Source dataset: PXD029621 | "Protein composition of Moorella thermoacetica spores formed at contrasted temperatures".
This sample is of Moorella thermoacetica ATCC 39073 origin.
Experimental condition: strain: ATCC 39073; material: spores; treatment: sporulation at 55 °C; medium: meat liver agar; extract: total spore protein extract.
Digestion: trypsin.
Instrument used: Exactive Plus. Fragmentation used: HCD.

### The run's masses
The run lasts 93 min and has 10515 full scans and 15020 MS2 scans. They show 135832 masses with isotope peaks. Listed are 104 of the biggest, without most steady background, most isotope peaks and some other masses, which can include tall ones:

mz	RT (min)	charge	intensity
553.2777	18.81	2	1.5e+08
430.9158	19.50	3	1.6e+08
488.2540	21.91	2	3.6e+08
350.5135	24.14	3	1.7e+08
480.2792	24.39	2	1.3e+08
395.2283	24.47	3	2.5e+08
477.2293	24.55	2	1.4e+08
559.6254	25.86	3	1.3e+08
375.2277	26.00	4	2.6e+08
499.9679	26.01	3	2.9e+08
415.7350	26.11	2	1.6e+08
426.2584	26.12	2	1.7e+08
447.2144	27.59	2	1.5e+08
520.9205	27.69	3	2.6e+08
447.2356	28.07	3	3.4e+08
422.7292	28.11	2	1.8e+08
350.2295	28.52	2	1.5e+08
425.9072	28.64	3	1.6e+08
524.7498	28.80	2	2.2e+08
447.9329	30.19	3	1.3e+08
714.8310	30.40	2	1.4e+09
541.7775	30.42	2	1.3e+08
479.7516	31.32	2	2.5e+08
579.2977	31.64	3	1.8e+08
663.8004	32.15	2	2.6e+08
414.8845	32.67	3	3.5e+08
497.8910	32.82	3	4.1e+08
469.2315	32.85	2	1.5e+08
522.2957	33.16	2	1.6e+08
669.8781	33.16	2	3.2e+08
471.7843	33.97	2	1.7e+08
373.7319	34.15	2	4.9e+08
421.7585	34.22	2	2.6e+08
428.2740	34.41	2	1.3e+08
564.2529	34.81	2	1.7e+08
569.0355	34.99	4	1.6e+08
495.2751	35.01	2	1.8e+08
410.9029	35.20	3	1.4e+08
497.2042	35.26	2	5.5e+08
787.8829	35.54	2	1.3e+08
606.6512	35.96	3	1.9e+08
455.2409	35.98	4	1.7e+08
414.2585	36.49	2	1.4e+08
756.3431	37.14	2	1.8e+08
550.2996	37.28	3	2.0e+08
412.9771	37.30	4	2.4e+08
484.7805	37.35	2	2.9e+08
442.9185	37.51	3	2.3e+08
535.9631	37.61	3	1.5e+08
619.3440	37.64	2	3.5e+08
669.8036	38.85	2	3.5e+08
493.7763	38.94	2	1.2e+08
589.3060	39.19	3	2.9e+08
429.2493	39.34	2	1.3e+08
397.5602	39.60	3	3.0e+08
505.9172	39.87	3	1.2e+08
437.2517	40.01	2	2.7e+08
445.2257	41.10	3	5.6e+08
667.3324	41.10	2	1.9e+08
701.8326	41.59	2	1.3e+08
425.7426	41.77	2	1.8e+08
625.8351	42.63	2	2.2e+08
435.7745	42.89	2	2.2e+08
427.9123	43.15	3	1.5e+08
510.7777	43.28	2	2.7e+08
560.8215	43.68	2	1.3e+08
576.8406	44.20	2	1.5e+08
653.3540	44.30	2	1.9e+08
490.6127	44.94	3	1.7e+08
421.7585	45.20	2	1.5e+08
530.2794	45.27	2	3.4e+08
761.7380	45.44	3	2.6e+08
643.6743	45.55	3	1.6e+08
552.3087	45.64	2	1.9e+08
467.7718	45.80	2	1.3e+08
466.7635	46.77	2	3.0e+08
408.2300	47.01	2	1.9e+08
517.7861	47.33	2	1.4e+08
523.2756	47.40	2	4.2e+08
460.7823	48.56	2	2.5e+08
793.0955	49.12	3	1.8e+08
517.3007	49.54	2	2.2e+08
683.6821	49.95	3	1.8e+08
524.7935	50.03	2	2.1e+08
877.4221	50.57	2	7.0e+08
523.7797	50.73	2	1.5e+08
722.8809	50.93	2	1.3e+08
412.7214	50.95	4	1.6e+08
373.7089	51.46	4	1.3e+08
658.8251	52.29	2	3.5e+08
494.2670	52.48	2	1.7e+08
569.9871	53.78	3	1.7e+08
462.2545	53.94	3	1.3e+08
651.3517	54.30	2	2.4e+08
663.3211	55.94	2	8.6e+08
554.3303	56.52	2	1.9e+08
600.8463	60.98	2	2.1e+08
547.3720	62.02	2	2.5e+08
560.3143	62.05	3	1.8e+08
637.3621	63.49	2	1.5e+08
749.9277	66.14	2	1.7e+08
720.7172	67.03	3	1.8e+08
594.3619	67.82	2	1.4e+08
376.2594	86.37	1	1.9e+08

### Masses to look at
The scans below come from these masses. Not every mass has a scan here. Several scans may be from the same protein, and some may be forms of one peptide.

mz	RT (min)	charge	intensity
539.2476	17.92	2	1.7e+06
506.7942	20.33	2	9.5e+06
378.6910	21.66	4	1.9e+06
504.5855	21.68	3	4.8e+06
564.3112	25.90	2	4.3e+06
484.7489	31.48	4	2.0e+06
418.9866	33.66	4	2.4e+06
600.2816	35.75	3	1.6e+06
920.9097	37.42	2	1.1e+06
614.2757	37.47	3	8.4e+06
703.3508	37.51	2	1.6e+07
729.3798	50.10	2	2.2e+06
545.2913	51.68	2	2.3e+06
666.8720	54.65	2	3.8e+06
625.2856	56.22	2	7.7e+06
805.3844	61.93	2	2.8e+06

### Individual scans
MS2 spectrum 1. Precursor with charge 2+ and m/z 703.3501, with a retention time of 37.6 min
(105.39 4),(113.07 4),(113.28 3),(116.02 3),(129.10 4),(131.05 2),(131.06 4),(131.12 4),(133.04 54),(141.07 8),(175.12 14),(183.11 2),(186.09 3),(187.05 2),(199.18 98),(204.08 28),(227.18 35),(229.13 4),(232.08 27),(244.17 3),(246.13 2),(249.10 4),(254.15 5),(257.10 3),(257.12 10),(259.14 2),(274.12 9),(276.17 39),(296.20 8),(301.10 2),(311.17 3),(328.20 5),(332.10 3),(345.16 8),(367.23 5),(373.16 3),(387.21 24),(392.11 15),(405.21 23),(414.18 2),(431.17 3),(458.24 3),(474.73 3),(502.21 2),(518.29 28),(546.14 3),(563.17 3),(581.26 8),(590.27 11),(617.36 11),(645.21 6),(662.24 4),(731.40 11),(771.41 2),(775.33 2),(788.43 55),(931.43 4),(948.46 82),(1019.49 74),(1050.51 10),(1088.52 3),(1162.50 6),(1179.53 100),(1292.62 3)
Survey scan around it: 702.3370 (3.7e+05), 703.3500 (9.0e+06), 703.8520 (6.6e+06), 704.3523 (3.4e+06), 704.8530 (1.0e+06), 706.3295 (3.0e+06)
Annotated peaks: y1 +R (175.12), y2 +T (276.17), y3 +E (405.21), y4 +I (518.29), y5 +V (617.36), y6 +N (731.40), y7 +G (788.43), y8 +C[Carbamidomethyl] (948.46), y8++ (474.73), y9 +A (1019.49), y10 +C[Carbamidomethyl] (1179.53), y10++ (590.27), y11 +I (1292.62), b2 +II (227.18), b3 +C[Carbamidomethyl] (387.21), b4 +A (458.24), y2-NH3 (259.14), y7-NH3 (771.41), y8-NH3 (931.43), y10-NH3 (1162.50), y10-H2O++ (581.26), a2 (199.18), C[Carbamidomethyl]A-CO internal (204.08), C[Carbamidomethyl]A internal (232.08), IC[Carbamidomethyl]-CO internal (246.13), IC[Carbamidomethyl] internal (274.12), C[Carbamidomethyl]GN internal (332.10), IC[Carbamidomethyl]A internal (345.16), C[Carbamidomethyl]AC[Carbamidomethyl] internal (392.11), C[Carbamidomethyl]GNV internal (431.17), Imm-C(cam) (133.04)
Putative peptide: IIC[Carbamidomethyl]AC[Carbamidomethyl]GNVIETR, probability 0.99

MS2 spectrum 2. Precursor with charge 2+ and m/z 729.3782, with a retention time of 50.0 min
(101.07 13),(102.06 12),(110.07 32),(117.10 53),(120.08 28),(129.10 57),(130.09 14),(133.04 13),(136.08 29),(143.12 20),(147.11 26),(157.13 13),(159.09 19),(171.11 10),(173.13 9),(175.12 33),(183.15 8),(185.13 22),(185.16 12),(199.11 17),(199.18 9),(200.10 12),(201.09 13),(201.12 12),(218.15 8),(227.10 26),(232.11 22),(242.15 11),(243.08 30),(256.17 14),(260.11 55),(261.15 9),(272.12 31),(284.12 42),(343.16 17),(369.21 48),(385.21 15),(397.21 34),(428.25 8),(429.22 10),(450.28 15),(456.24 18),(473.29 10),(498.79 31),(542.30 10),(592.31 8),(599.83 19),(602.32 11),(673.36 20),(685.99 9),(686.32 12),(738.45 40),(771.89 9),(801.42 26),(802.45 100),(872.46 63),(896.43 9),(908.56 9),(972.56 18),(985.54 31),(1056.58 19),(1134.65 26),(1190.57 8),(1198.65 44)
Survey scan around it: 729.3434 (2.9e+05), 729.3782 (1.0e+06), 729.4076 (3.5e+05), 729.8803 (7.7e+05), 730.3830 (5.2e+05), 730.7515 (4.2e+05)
Annotated peaks: y1 +K (147.11), y2 +N (261.15), y5 +M[Oxidation]AL (592.31), y7 +PI (802.45), y9 +GI (972.56), y11 +PE (1198.65), y11++ (599.83), b2 +VC[Carbamidomethyl] (260.11), y1-H2O (129.10), y1-NH3 (130.09), y4-NH3 (428.25), y7-CH4SO (738.45), y9-CH4SO (908.56), y10-H2O++ (542.30), y11-CH4SO (1134.65), a2 (232.11), PEG internal (284.12), PEGI internal (397.21), PIM[Oxidation]A internal (429.22), Imm-E (102.06), Imm-C(cam) (133.04)
Putative peptide: VC[Carbamidomethyl]PEGIPIM[Oxidation]ALNK, probability 0.99

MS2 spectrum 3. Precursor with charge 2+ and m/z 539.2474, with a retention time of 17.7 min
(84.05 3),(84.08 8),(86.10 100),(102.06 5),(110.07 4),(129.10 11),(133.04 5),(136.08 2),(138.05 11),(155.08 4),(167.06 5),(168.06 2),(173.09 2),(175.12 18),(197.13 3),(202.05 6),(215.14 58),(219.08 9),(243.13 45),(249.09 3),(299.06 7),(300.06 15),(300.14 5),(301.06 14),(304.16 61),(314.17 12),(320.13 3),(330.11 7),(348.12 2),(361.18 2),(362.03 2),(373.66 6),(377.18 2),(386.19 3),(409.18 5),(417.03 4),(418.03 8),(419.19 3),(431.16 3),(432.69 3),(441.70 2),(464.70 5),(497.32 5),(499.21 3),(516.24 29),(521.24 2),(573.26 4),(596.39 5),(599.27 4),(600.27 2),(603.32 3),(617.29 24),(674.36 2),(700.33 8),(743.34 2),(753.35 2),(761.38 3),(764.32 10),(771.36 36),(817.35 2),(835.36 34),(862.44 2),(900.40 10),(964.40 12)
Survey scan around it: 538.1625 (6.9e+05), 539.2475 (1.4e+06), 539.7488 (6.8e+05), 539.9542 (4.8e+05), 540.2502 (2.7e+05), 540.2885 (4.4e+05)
Annotated peaks: y1 +R (175.12), y2 +E (304.16), y3 +D (419.19), y4 +P (516.24), y5 +T (617.29), y6 +M[Oxidation] (764.32), y7 +A (835.36), y8 +E (964.40), b2 +IE (243.13), b3 +A (314.17), y4-NH3 (499.21), y5-H2O (599.27), y5-NH3 (600.27), y5-H2O++ (300.14), y6-CH4SO (700.33), y6-H2O++ (373.66), y7-CH4SO (771.36), y7-H2O (817.35), y7-H2O++ (409.18), y8-CH4SO (900.40), a2 (215.14), AM[Oxidation] internal (219.08), M[Oxidation]T internal (249.09), AM[Oxidation]T internal (320.13), EAM[Oxidation]-H2O internal (330.11), EAM[Oxidation] internal (348.12), Imm-E-H2O (84.05), Imm-L/I (86.10), Imm-E (102.06)
Putative peptide: IEAM[Oxidation]TPDER, probability 0.99

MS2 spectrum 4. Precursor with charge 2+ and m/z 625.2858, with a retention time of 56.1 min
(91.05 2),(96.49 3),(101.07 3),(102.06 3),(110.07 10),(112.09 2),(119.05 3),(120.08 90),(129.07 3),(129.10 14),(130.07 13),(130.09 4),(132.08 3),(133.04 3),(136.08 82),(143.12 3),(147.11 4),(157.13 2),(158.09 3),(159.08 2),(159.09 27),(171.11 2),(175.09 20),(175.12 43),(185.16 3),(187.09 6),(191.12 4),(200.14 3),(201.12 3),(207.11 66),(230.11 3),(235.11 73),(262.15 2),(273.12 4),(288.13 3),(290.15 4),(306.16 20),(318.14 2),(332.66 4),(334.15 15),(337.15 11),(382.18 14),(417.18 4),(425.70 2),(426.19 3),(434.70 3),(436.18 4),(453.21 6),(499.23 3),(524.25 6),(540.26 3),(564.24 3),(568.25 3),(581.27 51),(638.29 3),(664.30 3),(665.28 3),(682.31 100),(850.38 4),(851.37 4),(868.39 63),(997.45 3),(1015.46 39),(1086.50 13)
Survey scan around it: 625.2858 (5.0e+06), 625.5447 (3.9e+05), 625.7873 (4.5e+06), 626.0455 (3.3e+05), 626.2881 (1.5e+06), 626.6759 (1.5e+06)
Annotated peaks: y1 +R (175.12), y2 +D (290.15), y3 +Y (453.21), y4 +A (524.25), y5 +G (581.27), y6 +T (682.31), y7 +W (868.39), y7++ (434.70), y8 +F (1015.46), y9 +A (1086.50), b2 +YA (235.11), b3 +F (382.18), b4 +W (568.25), y1-NH3 (158.09), y2-NH3 (273.12), y3-NH3 (436.18), y5-NH3 (564.24), y6-H2O (664.30), y6-NH3 (665.28), y6-H2O++ (332.66), y7-H2O (850.38), y7-NH3 (851.37), y7-H2O++ (425.70), y7-NH3++ (426.19), y8-H2O (997.45), y8-H2O++ (499.23), a2 (207.11), GA-CO internal (101.07), GA internal (129.07), TG internal (159.08), TGA internal (230.11), WT internal (288.13), FW-CO internal (306.16), FW internal (334.15), Imm-R-NH3 (112.09), Imm-F (120.08), Imm-Y (136.08), Imm-W (159.09)
Putative peptide: YAFWTGAYDR, probability 0.99

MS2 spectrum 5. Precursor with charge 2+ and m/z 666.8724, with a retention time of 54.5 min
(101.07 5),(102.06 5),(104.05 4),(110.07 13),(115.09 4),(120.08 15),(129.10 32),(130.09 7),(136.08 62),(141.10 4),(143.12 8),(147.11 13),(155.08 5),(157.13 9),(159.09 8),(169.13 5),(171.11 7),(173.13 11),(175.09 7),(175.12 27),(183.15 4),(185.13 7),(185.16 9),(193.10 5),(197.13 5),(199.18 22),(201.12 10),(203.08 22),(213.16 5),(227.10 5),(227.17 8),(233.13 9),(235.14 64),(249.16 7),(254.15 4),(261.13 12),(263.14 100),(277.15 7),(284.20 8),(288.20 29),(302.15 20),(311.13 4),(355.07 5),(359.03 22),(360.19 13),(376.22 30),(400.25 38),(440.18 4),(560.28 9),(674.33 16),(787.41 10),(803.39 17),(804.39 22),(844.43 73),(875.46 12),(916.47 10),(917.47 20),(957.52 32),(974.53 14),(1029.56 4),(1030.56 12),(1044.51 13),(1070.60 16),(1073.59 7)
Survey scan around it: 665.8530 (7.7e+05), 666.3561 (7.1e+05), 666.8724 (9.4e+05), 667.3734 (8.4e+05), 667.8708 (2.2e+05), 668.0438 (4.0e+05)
Annotated peaks: y1 +K (147.11), y4 +PGV (400.25), y5 +C[Carbamidomethyl] (560.28), y6 +N (674.33), y7 +I (787.41), y8 +G (844.43), y9 +I (957.52), y10 +L (1070.60), b2 +VY (263.14), b3 +L (376.22), y1-H2O (129.10), y1-NH3 (130.09), a2 (235.14), IG-CO internal (143.12), PG internal (155.08), IG internal (171.11), LI-CO internal (199.18), LI internal (227.17), YL-CO internal (249.16), PGV internal (254.15), YL internal (277.15), LIG internal (284.20), Imm-Y (136.08)
Putative peptide: VYLIGINC[Carbamidomethyl]PGVK, probability 0.99
Apparently also in the isolation window: M[Oxidation]LVVGELINSSR (2+), giving y1 (175.12), b2 (261.13), b3 (360.19), y8 (875.46), y9 (974.53), y10 (1073.59)

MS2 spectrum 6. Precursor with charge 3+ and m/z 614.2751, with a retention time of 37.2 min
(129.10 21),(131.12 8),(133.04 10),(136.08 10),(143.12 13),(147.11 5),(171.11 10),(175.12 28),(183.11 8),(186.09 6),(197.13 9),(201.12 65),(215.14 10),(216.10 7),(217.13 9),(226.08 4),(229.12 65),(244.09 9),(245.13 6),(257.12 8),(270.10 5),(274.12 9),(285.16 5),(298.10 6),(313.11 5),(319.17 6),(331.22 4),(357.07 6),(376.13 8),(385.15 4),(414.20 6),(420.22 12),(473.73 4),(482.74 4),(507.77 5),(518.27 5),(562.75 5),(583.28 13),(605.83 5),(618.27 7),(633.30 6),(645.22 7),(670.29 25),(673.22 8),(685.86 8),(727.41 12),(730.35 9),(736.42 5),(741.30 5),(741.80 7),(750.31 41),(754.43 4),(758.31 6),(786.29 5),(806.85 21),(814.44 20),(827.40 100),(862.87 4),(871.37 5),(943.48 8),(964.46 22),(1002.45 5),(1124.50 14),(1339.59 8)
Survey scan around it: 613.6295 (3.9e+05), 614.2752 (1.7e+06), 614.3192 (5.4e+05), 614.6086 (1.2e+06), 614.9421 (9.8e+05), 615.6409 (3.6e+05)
Annotated peaks: y1 +R (175.12), y3 +GS (319.17), y4 +T (420.22), y5 +Y (583.28), y6 +F (730.35), y7 +P (827.40), y7++ (414.20), y8 +H (964.46), y8++ (482.74), y9 +C[Carbamidomethyl] (1124.50), y9++ (562.75), y11 +SQ (1339.59), y11++ (670.29), y12++ +C[Carbamidomethyl] (750.31), y13++ +I (806.85), y14++ +E (871.37), b2 +VE (229.12), y8-H2O++ (473.73), y10-NH3++ (618.27), y12-NH3++ (741.80), a2 (201.12), SQ internal (216.10), PF-CO internal (217.13), PF internal (245.13), C[Carbamidomethyl]H-CO internal (270.10), IC[Carbamidomethyl] internal (274.12), C[Carbamidomethyl]H internal (298.10), C[Carbamidomethyl]SQ internal (376.13), Imm-C(cam) (133.04), Imm-Y (136.08)
Putative peptide: VEIC[Carbamidomethyl]SQC[Carbamidomethyl]HPFYTGSR, probability 0.99

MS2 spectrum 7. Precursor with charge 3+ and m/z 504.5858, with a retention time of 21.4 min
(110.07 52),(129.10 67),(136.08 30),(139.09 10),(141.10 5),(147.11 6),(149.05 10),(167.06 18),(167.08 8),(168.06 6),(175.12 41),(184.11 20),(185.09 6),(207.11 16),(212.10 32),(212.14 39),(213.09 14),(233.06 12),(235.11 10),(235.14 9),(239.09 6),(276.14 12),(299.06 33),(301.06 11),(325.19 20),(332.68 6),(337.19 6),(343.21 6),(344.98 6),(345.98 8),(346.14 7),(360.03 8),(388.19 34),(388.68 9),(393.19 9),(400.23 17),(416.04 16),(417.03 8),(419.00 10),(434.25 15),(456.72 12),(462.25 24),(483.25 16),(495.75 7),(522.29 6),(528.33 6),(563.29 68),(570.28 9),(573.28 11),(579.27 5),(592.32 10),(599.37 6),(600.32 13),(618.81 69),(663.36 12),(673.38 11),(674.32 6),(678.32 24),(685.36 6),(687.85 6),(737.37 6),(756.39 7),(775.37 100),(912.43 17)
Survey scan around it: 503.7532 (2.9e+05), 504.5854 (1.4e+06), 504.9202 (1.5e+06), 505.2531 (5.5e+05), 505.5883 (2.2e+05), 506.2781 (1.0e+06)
Annotated peaks: y1 +R (175.12), y3 +PA (343.21), y4 +G (400.23), y5 +Y (563.29), y6 +D (678.32), y7 +P (775.37), y7++ (388.19), y8 +H (912.43), y8++ (456.72), y10++ +NI (570.28), y11++ +P (618.81), b2 +M[Oxidation]K (276.14), b5 +PNI (600.32), b6 +H (737.37), b2-CH4SO (212.14), b6-CH4SO (673.38), parent-CH4SO+++ (483.25), PN-CO internal (184.11), PD-CO internal (185.09), PN internal (212.10), PD internal (213.09), PNI internal (325.19), PNIH internal (462.25), Imm-H (110.07), Imm-Y (136.08)
Putative peptide: M[Oxidation]KPNIHPDYGPAR, probability 0.99

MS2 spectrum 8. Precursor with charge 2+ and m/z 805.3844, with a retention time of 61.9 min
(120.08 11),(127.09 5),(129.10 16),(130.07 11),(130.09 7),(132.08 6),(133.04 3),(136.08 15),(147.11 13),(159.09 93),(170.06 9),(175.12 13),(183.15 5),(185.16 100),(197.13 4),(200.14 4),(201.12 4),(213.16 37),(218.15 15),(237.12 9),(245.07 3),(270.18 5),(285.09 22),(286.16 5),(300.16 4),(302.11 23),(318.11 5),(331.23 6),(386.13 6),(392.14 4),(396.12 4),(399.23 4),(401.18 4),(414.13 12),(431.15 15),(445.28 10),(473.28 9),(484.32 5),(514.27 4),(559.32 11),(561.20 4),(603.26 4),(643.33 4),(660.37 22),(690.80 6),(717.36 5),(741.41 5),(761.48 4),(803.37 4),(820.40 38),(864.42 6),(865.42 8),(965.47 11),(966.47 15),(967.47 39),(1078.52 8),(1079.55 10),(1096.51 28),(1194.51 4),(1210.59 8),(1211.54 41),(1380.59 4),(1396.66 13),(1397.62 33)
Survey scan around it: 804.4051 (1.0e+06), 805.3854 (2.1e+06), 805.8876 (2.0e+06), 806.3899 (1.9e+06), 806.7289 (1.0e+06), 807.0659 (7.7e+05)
Annotated peaks: y1 +K (147.11), y2 +A (218.15), y3 +L (331.23), y4 +N (445.28), y5 +N (559.32), y6 +T (660.37), y7 +C[Carbamidomethyl] (820.40), y8 +F (967.47), y9 +E (1096.51), y10 +D (1211.54), y11 +W (1397.62), b2 +LV (213.16), b3 +W (399.23), b4 +D (514.27), y1-H2O (129.10), y1-NH3 (130.09), y2-H2O (200.14), y2-NH3 (201.12), y7-NH3 (803.37), y10-NH3 (1194.51), y11-NH3 (1380.59), y11-NH3++ (690.80), a2 (185.16), DE internal (245.07), VW internal (286.16), WD internal (302.11), DEF internal (392.14), VWD internal (401.18), WDE internal (431.15), Imm-F (120.08), Imm-C(cam) (133.04), Imm-W (159.09)
Putative peptide: LVWDEFC[Carbamidomethyl]TNNLAK, probability 0.99

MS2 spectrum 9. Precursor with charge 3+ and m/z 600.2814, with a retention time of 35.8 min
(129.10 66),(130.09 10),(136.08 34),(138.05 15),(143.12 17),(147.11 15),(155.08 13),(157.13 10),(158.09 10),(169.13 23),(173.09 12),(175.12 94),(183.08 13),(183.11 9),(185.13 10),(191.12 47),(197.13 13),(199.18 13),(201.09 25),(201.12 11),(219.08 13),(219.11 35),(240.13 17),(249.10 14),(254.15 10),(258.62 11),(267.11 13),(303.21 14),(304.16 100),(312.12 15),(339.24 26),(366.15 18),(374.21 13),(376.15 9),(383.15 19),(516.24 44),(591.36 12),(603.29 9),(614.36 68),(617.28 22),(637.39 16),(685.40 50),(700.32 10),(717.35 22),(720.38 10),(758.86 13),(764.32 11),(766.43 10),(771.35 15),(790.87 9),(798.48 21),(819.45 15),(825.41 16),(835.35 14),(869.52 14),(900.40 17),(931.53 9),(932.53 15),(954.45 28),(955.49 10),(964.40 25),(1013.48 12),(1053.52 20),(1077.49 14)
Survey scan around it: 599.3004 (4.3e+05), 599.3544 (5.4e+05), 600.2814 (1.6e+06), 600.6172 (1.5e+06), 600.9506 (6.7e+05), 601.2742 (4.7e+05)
Compared with scan 3, the neutral mass is about 721.34 Da heavier. The peaks in common include that scan's y1, y2, y4, y5, y6, y7 and y8.
Annotated peaks: y1 +R (175.12), y2 +E (304.16), y4 +PD (516.24), y4++ (258.62), y5 +T (617.28), y6 +M[Oxidation] (764.32), y7 +A (835.35), y8 +E (964.40), y9 +I (1077.49), y10++ +K (603.29), y12++ +VE (717.35), y13++ +M[Oxidation] (790.87), b2 +FA (219.11), b3 +M[Oxidation] (366.15), y1-NH3 (158.09), y6-CH4SO (700.32), y8-CH4SO (900.40), y9-CH4SO (1013.48), y13-CH4SO++ (758.86), a2 (191.12), M[Oxidation]VE internal (376.15)
Putative peptide: FAM[Oxidation]VEKIEAM[Oxidation]TPDER, probability 0.99

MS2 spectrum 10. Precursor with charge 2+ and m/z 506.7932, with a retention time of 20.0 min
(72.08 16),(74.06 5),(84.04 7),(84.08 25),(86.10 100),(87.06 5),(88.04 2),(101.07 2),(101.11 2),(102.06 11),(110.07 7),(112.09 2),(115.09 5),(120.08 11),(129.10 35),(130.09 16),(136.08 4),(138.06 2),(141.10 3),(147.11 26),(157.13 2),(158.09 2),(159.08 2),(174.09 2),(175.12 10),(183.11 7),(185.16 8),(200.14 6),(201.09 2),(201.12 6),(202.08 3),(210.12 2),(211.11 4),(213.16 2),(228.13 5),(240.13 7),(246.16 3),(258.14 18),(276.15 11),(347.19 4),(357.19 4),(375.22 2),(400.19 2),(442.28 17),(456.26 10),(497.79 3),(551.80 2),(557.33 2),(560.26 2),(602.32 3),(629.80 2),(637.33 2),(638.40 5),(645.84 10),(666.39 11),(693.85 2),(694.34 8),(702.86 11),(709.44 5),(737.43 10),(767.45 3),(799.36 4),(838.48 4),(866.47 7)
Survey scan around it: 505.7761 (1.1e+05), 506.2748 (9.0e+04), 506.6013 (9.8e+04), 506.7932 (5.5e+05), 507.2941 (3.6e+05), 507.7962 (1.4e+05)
Annotated peaks: y1 +K (147.11), y2 +E (276.15), y3 +A (347.19), y5 +PL (557.33), b3 +RAE (357.19), b4 +V (456.26), b6 +PL (666.39), b7 +A (737.43), b8 +E (866.47), y1-H2O (129.10), y1-NH3 (130.09), y2-H2O (258.14), a6 (638.40), a7 (709.44), a8 (838.48), AE internal (201.09), Imm-V (72.08), Imm-E-H2O (84.04), Imm-K-NH3 (84.08), Imm-L/I (86.10), Imm-K (101.11), Imm-E (102.06), Imm-R-NH3 (112.09)
Putative peptide: RAEVPLAEK, probability 0.99

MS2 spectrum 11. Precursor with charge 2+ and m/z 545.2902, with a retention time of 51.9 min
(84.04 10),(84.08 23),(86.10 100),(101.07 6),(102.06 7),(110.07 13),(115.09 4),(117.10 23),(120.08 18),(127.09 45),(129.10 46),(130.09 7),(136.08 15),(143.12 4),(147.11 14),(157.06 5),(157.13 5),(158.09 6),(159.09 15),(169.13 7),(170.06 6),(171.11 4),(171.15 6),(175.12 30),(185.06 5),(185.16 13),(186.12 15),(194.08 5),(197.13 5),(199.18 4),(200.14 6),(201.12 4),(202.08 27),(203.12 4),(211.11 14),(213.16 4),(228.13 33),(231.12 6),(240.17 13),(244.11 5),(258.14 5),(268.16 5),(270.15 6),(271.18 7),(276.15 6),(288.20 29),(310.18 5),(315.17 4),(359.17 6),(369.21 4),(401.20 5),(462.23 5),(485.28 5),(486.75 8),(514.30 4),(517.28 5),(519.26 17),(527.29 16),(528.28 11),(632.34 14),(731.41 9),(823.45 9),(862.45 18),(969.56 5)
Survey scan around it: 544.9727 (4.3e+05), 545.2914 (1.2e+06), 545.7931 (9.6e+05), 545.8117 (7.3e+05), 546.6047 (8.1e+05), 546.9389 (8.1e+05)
Annotated peaks: y1 +K (147.11), y2 +E (276.15), y3 +W (462.23), y4 +G (519.26), y5 +I (632.34), y6 +V (731.41), y7 +M (862.45), b2 +VQ (228.13), b3 +M (359.17), y1-H2O (129.10), y1-NH3 (130.09), y2-H2O (258.14), y8-H2O++ (486.75), b2-NH3 (211.11), a2 (200.14), Imm-E-H2O (84.04), Imm-K-NH3 (84.08), Imm-L/I (86.10), Imm-Q (101.07), Imm-E (102.06), Imm-W (159.09)
Putative peptide: VQMVIGWEK, probability 0.99

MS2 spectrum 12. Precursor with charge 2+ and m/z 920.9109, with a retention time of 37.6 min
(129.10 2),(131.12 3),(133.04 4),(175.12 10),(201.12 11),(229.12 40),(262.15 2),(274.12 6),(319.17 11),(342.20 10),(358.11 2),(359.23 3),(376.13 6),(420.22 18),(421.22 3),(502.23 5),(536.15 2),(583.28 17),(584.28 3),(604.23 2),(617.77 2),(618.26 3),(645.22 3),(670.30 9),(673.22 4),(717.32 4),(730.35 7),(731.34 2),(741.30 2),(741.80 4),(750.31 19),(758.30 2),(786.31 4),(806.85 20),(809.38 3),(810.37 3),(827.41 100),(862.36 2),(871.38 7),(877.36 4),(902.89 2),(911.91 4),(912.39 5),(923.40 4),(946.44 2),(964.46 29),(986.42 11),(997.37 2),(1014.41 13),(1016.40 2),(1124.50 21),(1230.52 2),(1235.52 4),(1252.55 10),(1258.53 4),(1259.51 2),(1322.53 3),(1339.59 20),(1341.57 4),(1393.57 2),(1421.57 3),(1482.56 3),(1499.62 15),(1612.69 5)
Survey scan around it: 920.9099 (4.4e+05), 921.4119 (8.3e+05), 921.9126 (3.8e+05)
Same neutral mass as scan 6, at another charge and at about the same time. Recurring here: that scan's y7, y8, y9, y11, y11++, y12++, y13++ and y14++.
Annotated peaks: y1 +R (175.12), y2 +S (262.15), y3 +G (319.17), y4 +T (420.22), y5 +Y (583.28), y6 +F (730.35), y7 +P (827.41), y8 +H (964.46), y9 +C[Carbamidomethyl] (1124.50), y10 +Q (1252.55), y11 +S (1339.59), y11++ (670.30), y12 +C[Carbamidomethyl] (1499.62), y12++ (750.31), y13++ +I (806.85), y14++ +E (871.38), b2 +VE (229.12), b3 +I (342.20), b4 +C[Carbamidomethyl] (502.23), b6 +SQ (717.32), b7 +C[Carbamidomethyl] (877.36), b8 +H (1014.41), b10 +PF (1258.53), y10-NH3 (1235.52), y12-NH3++ (741.80), a2 (201.12), a8 (986.42), parent-H2O++ (911.91), IC[Carbamidomethyl] internal (274.12), C[Carbamidomethyl]SQ internal (376.13), Imm-C(cam) (133.04)
Putative peptide: VEIC[Carbamidomethyl]SQC[Carbamidomethyl]HPFYTGSR, probability 0.99

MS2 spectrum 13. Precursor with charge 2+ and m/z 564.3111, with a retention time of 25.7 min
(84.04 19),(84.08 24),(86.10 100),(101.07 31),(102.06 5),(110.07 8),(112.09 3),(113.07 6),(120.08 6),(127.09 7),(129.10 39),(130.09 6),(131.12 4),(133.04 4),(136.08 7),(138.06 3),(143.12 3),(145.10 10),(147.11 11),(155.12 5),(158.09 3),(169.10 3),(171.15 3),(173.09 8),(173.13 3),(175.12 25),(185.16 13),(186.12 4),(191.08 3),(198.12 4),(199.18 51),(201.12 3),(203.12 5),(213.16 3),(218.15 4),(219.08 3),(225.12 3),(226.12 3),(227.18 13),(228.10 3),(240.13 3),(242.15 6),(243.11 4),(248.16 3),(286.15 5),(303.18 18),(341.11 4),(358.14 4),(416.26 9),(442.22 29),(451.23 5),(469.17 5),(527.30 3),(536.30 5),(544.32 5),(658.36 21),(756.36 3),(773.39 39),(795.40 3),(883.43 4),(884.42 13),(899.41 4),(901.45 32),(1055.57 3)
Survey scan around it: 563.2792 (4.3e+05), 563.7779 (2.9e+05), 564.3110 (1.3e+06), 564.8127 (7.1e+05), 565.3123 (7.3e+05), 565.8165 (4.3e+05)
Annotated peaks: y1 +R (175.12), y2 +Q (303.18), y3 +I (416.26), y4 +Q (544.32), y5 +N (658.36), y6 +D (773.39), y7 +Q (901.45), y7++ (451.23), b2 +LL (227.18), y1-NH3 (158.09), y2-NH3 (286.15), y4-NH3 (527.30), y6-NH3 (756.36), y7-H2O (883.43), y7-NH3 (884.42), y7-H2O++ (442.22), a2 (199.18), LQ internal (242.15), NQ internal (243.11), QDN internal (358.14), Imm-Q-NH3 (84.04), Imm-L/I (86.10), Imm-Q (101.07), Imm-R-NH3 (112.09)
Putative peptide: LLQDNQIQR, probability 0.99

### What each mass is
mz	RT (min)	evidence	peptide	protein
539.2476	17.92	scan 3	IEAM[Oxidation]TPDER	4Fe-4S ferredoxin, iron-sulfur binding protein (Q2RKA8)
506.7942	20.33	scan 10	RAEVPLAEK	4Fe-4S ferredoxin, iron-sulfur binding protein (Q2RKA8)
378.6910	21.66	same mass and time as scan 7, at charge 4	M[Oxidation]KPNIHPDYGPAR	rpmE
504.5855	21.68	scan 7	M[Oxidation]KPNIHPDYGPAR	rpmE
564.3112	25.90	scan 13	LLQDNQIQR	4Fe-4S ferredoxin, iron-sulfur binding protein (Q2RKA8)
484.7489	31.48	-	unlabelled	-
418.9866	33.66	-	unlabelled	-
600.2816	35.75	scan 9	FAM[Oxidation]VEKIEAM[Oxidation]TPDER	4Fe-4S ferredoxin, iron-sulfur binding protein (Q2RKA8)
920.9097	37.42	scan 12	VEIC[Carbamidomethyl]SQC[Carbamidomethyl]HPFYTGSR	rpmE
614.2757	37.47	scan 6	VEIC[Carbamidomethyl]SQC[Carbamidomethyl]HPFYTGSR	rpmE
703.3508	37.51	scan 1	IIC[Carbamidomethyl]AC[Carbamidomethyl]GNVIETR	rpmE
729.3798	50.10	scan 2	VC[Carbamidomethyl]PEGIPIM[Oxidation]ALNK	4Fe-4S ferredoxin, iron-sulfur binding protein (Q2RKA8)
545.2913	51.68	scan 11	VQMVIGWEK	4Fe-4S ferredoxin, iron-sulfur binding protein (Q2RKA8)
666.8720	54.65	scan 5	VYLIGINC[Carbamidomethyl]PGVK	4Fe-4S ferredoxin, iron-sulfur binding protein (Q2RKA8)
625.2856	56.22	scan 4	YAFWTGAYDR	4Fe-4S ferredoxin, iron-sulfur binding protein (Q2RKA8)
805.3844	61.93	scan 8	LVWDEFC[Carbamidomethyl]TNNLAK	4Fe-4S ferredoxin, iron-sulfur binding protein (Q2RKA8)

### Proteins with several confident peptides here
- Scans 1, 6, 7 and 12: 3 peptides of Large ribosomal subunit protein bL31 (rpmE, Q2RFV8). These scans cover residues 1-25 and 33-47 of its 66 residues.
- Scans 2, 3, 4, 5, 8, 9, 10, 11 and 13: 9 peptides of 4Fe-4S ferredoxin, iron-sulfur binding protein (Moth_0814, Q2RKA8). These scans cover residues 21-29, 50-62, 89-97, 100-111, 124-132, 167-191 and 253-265 of its 303 residues.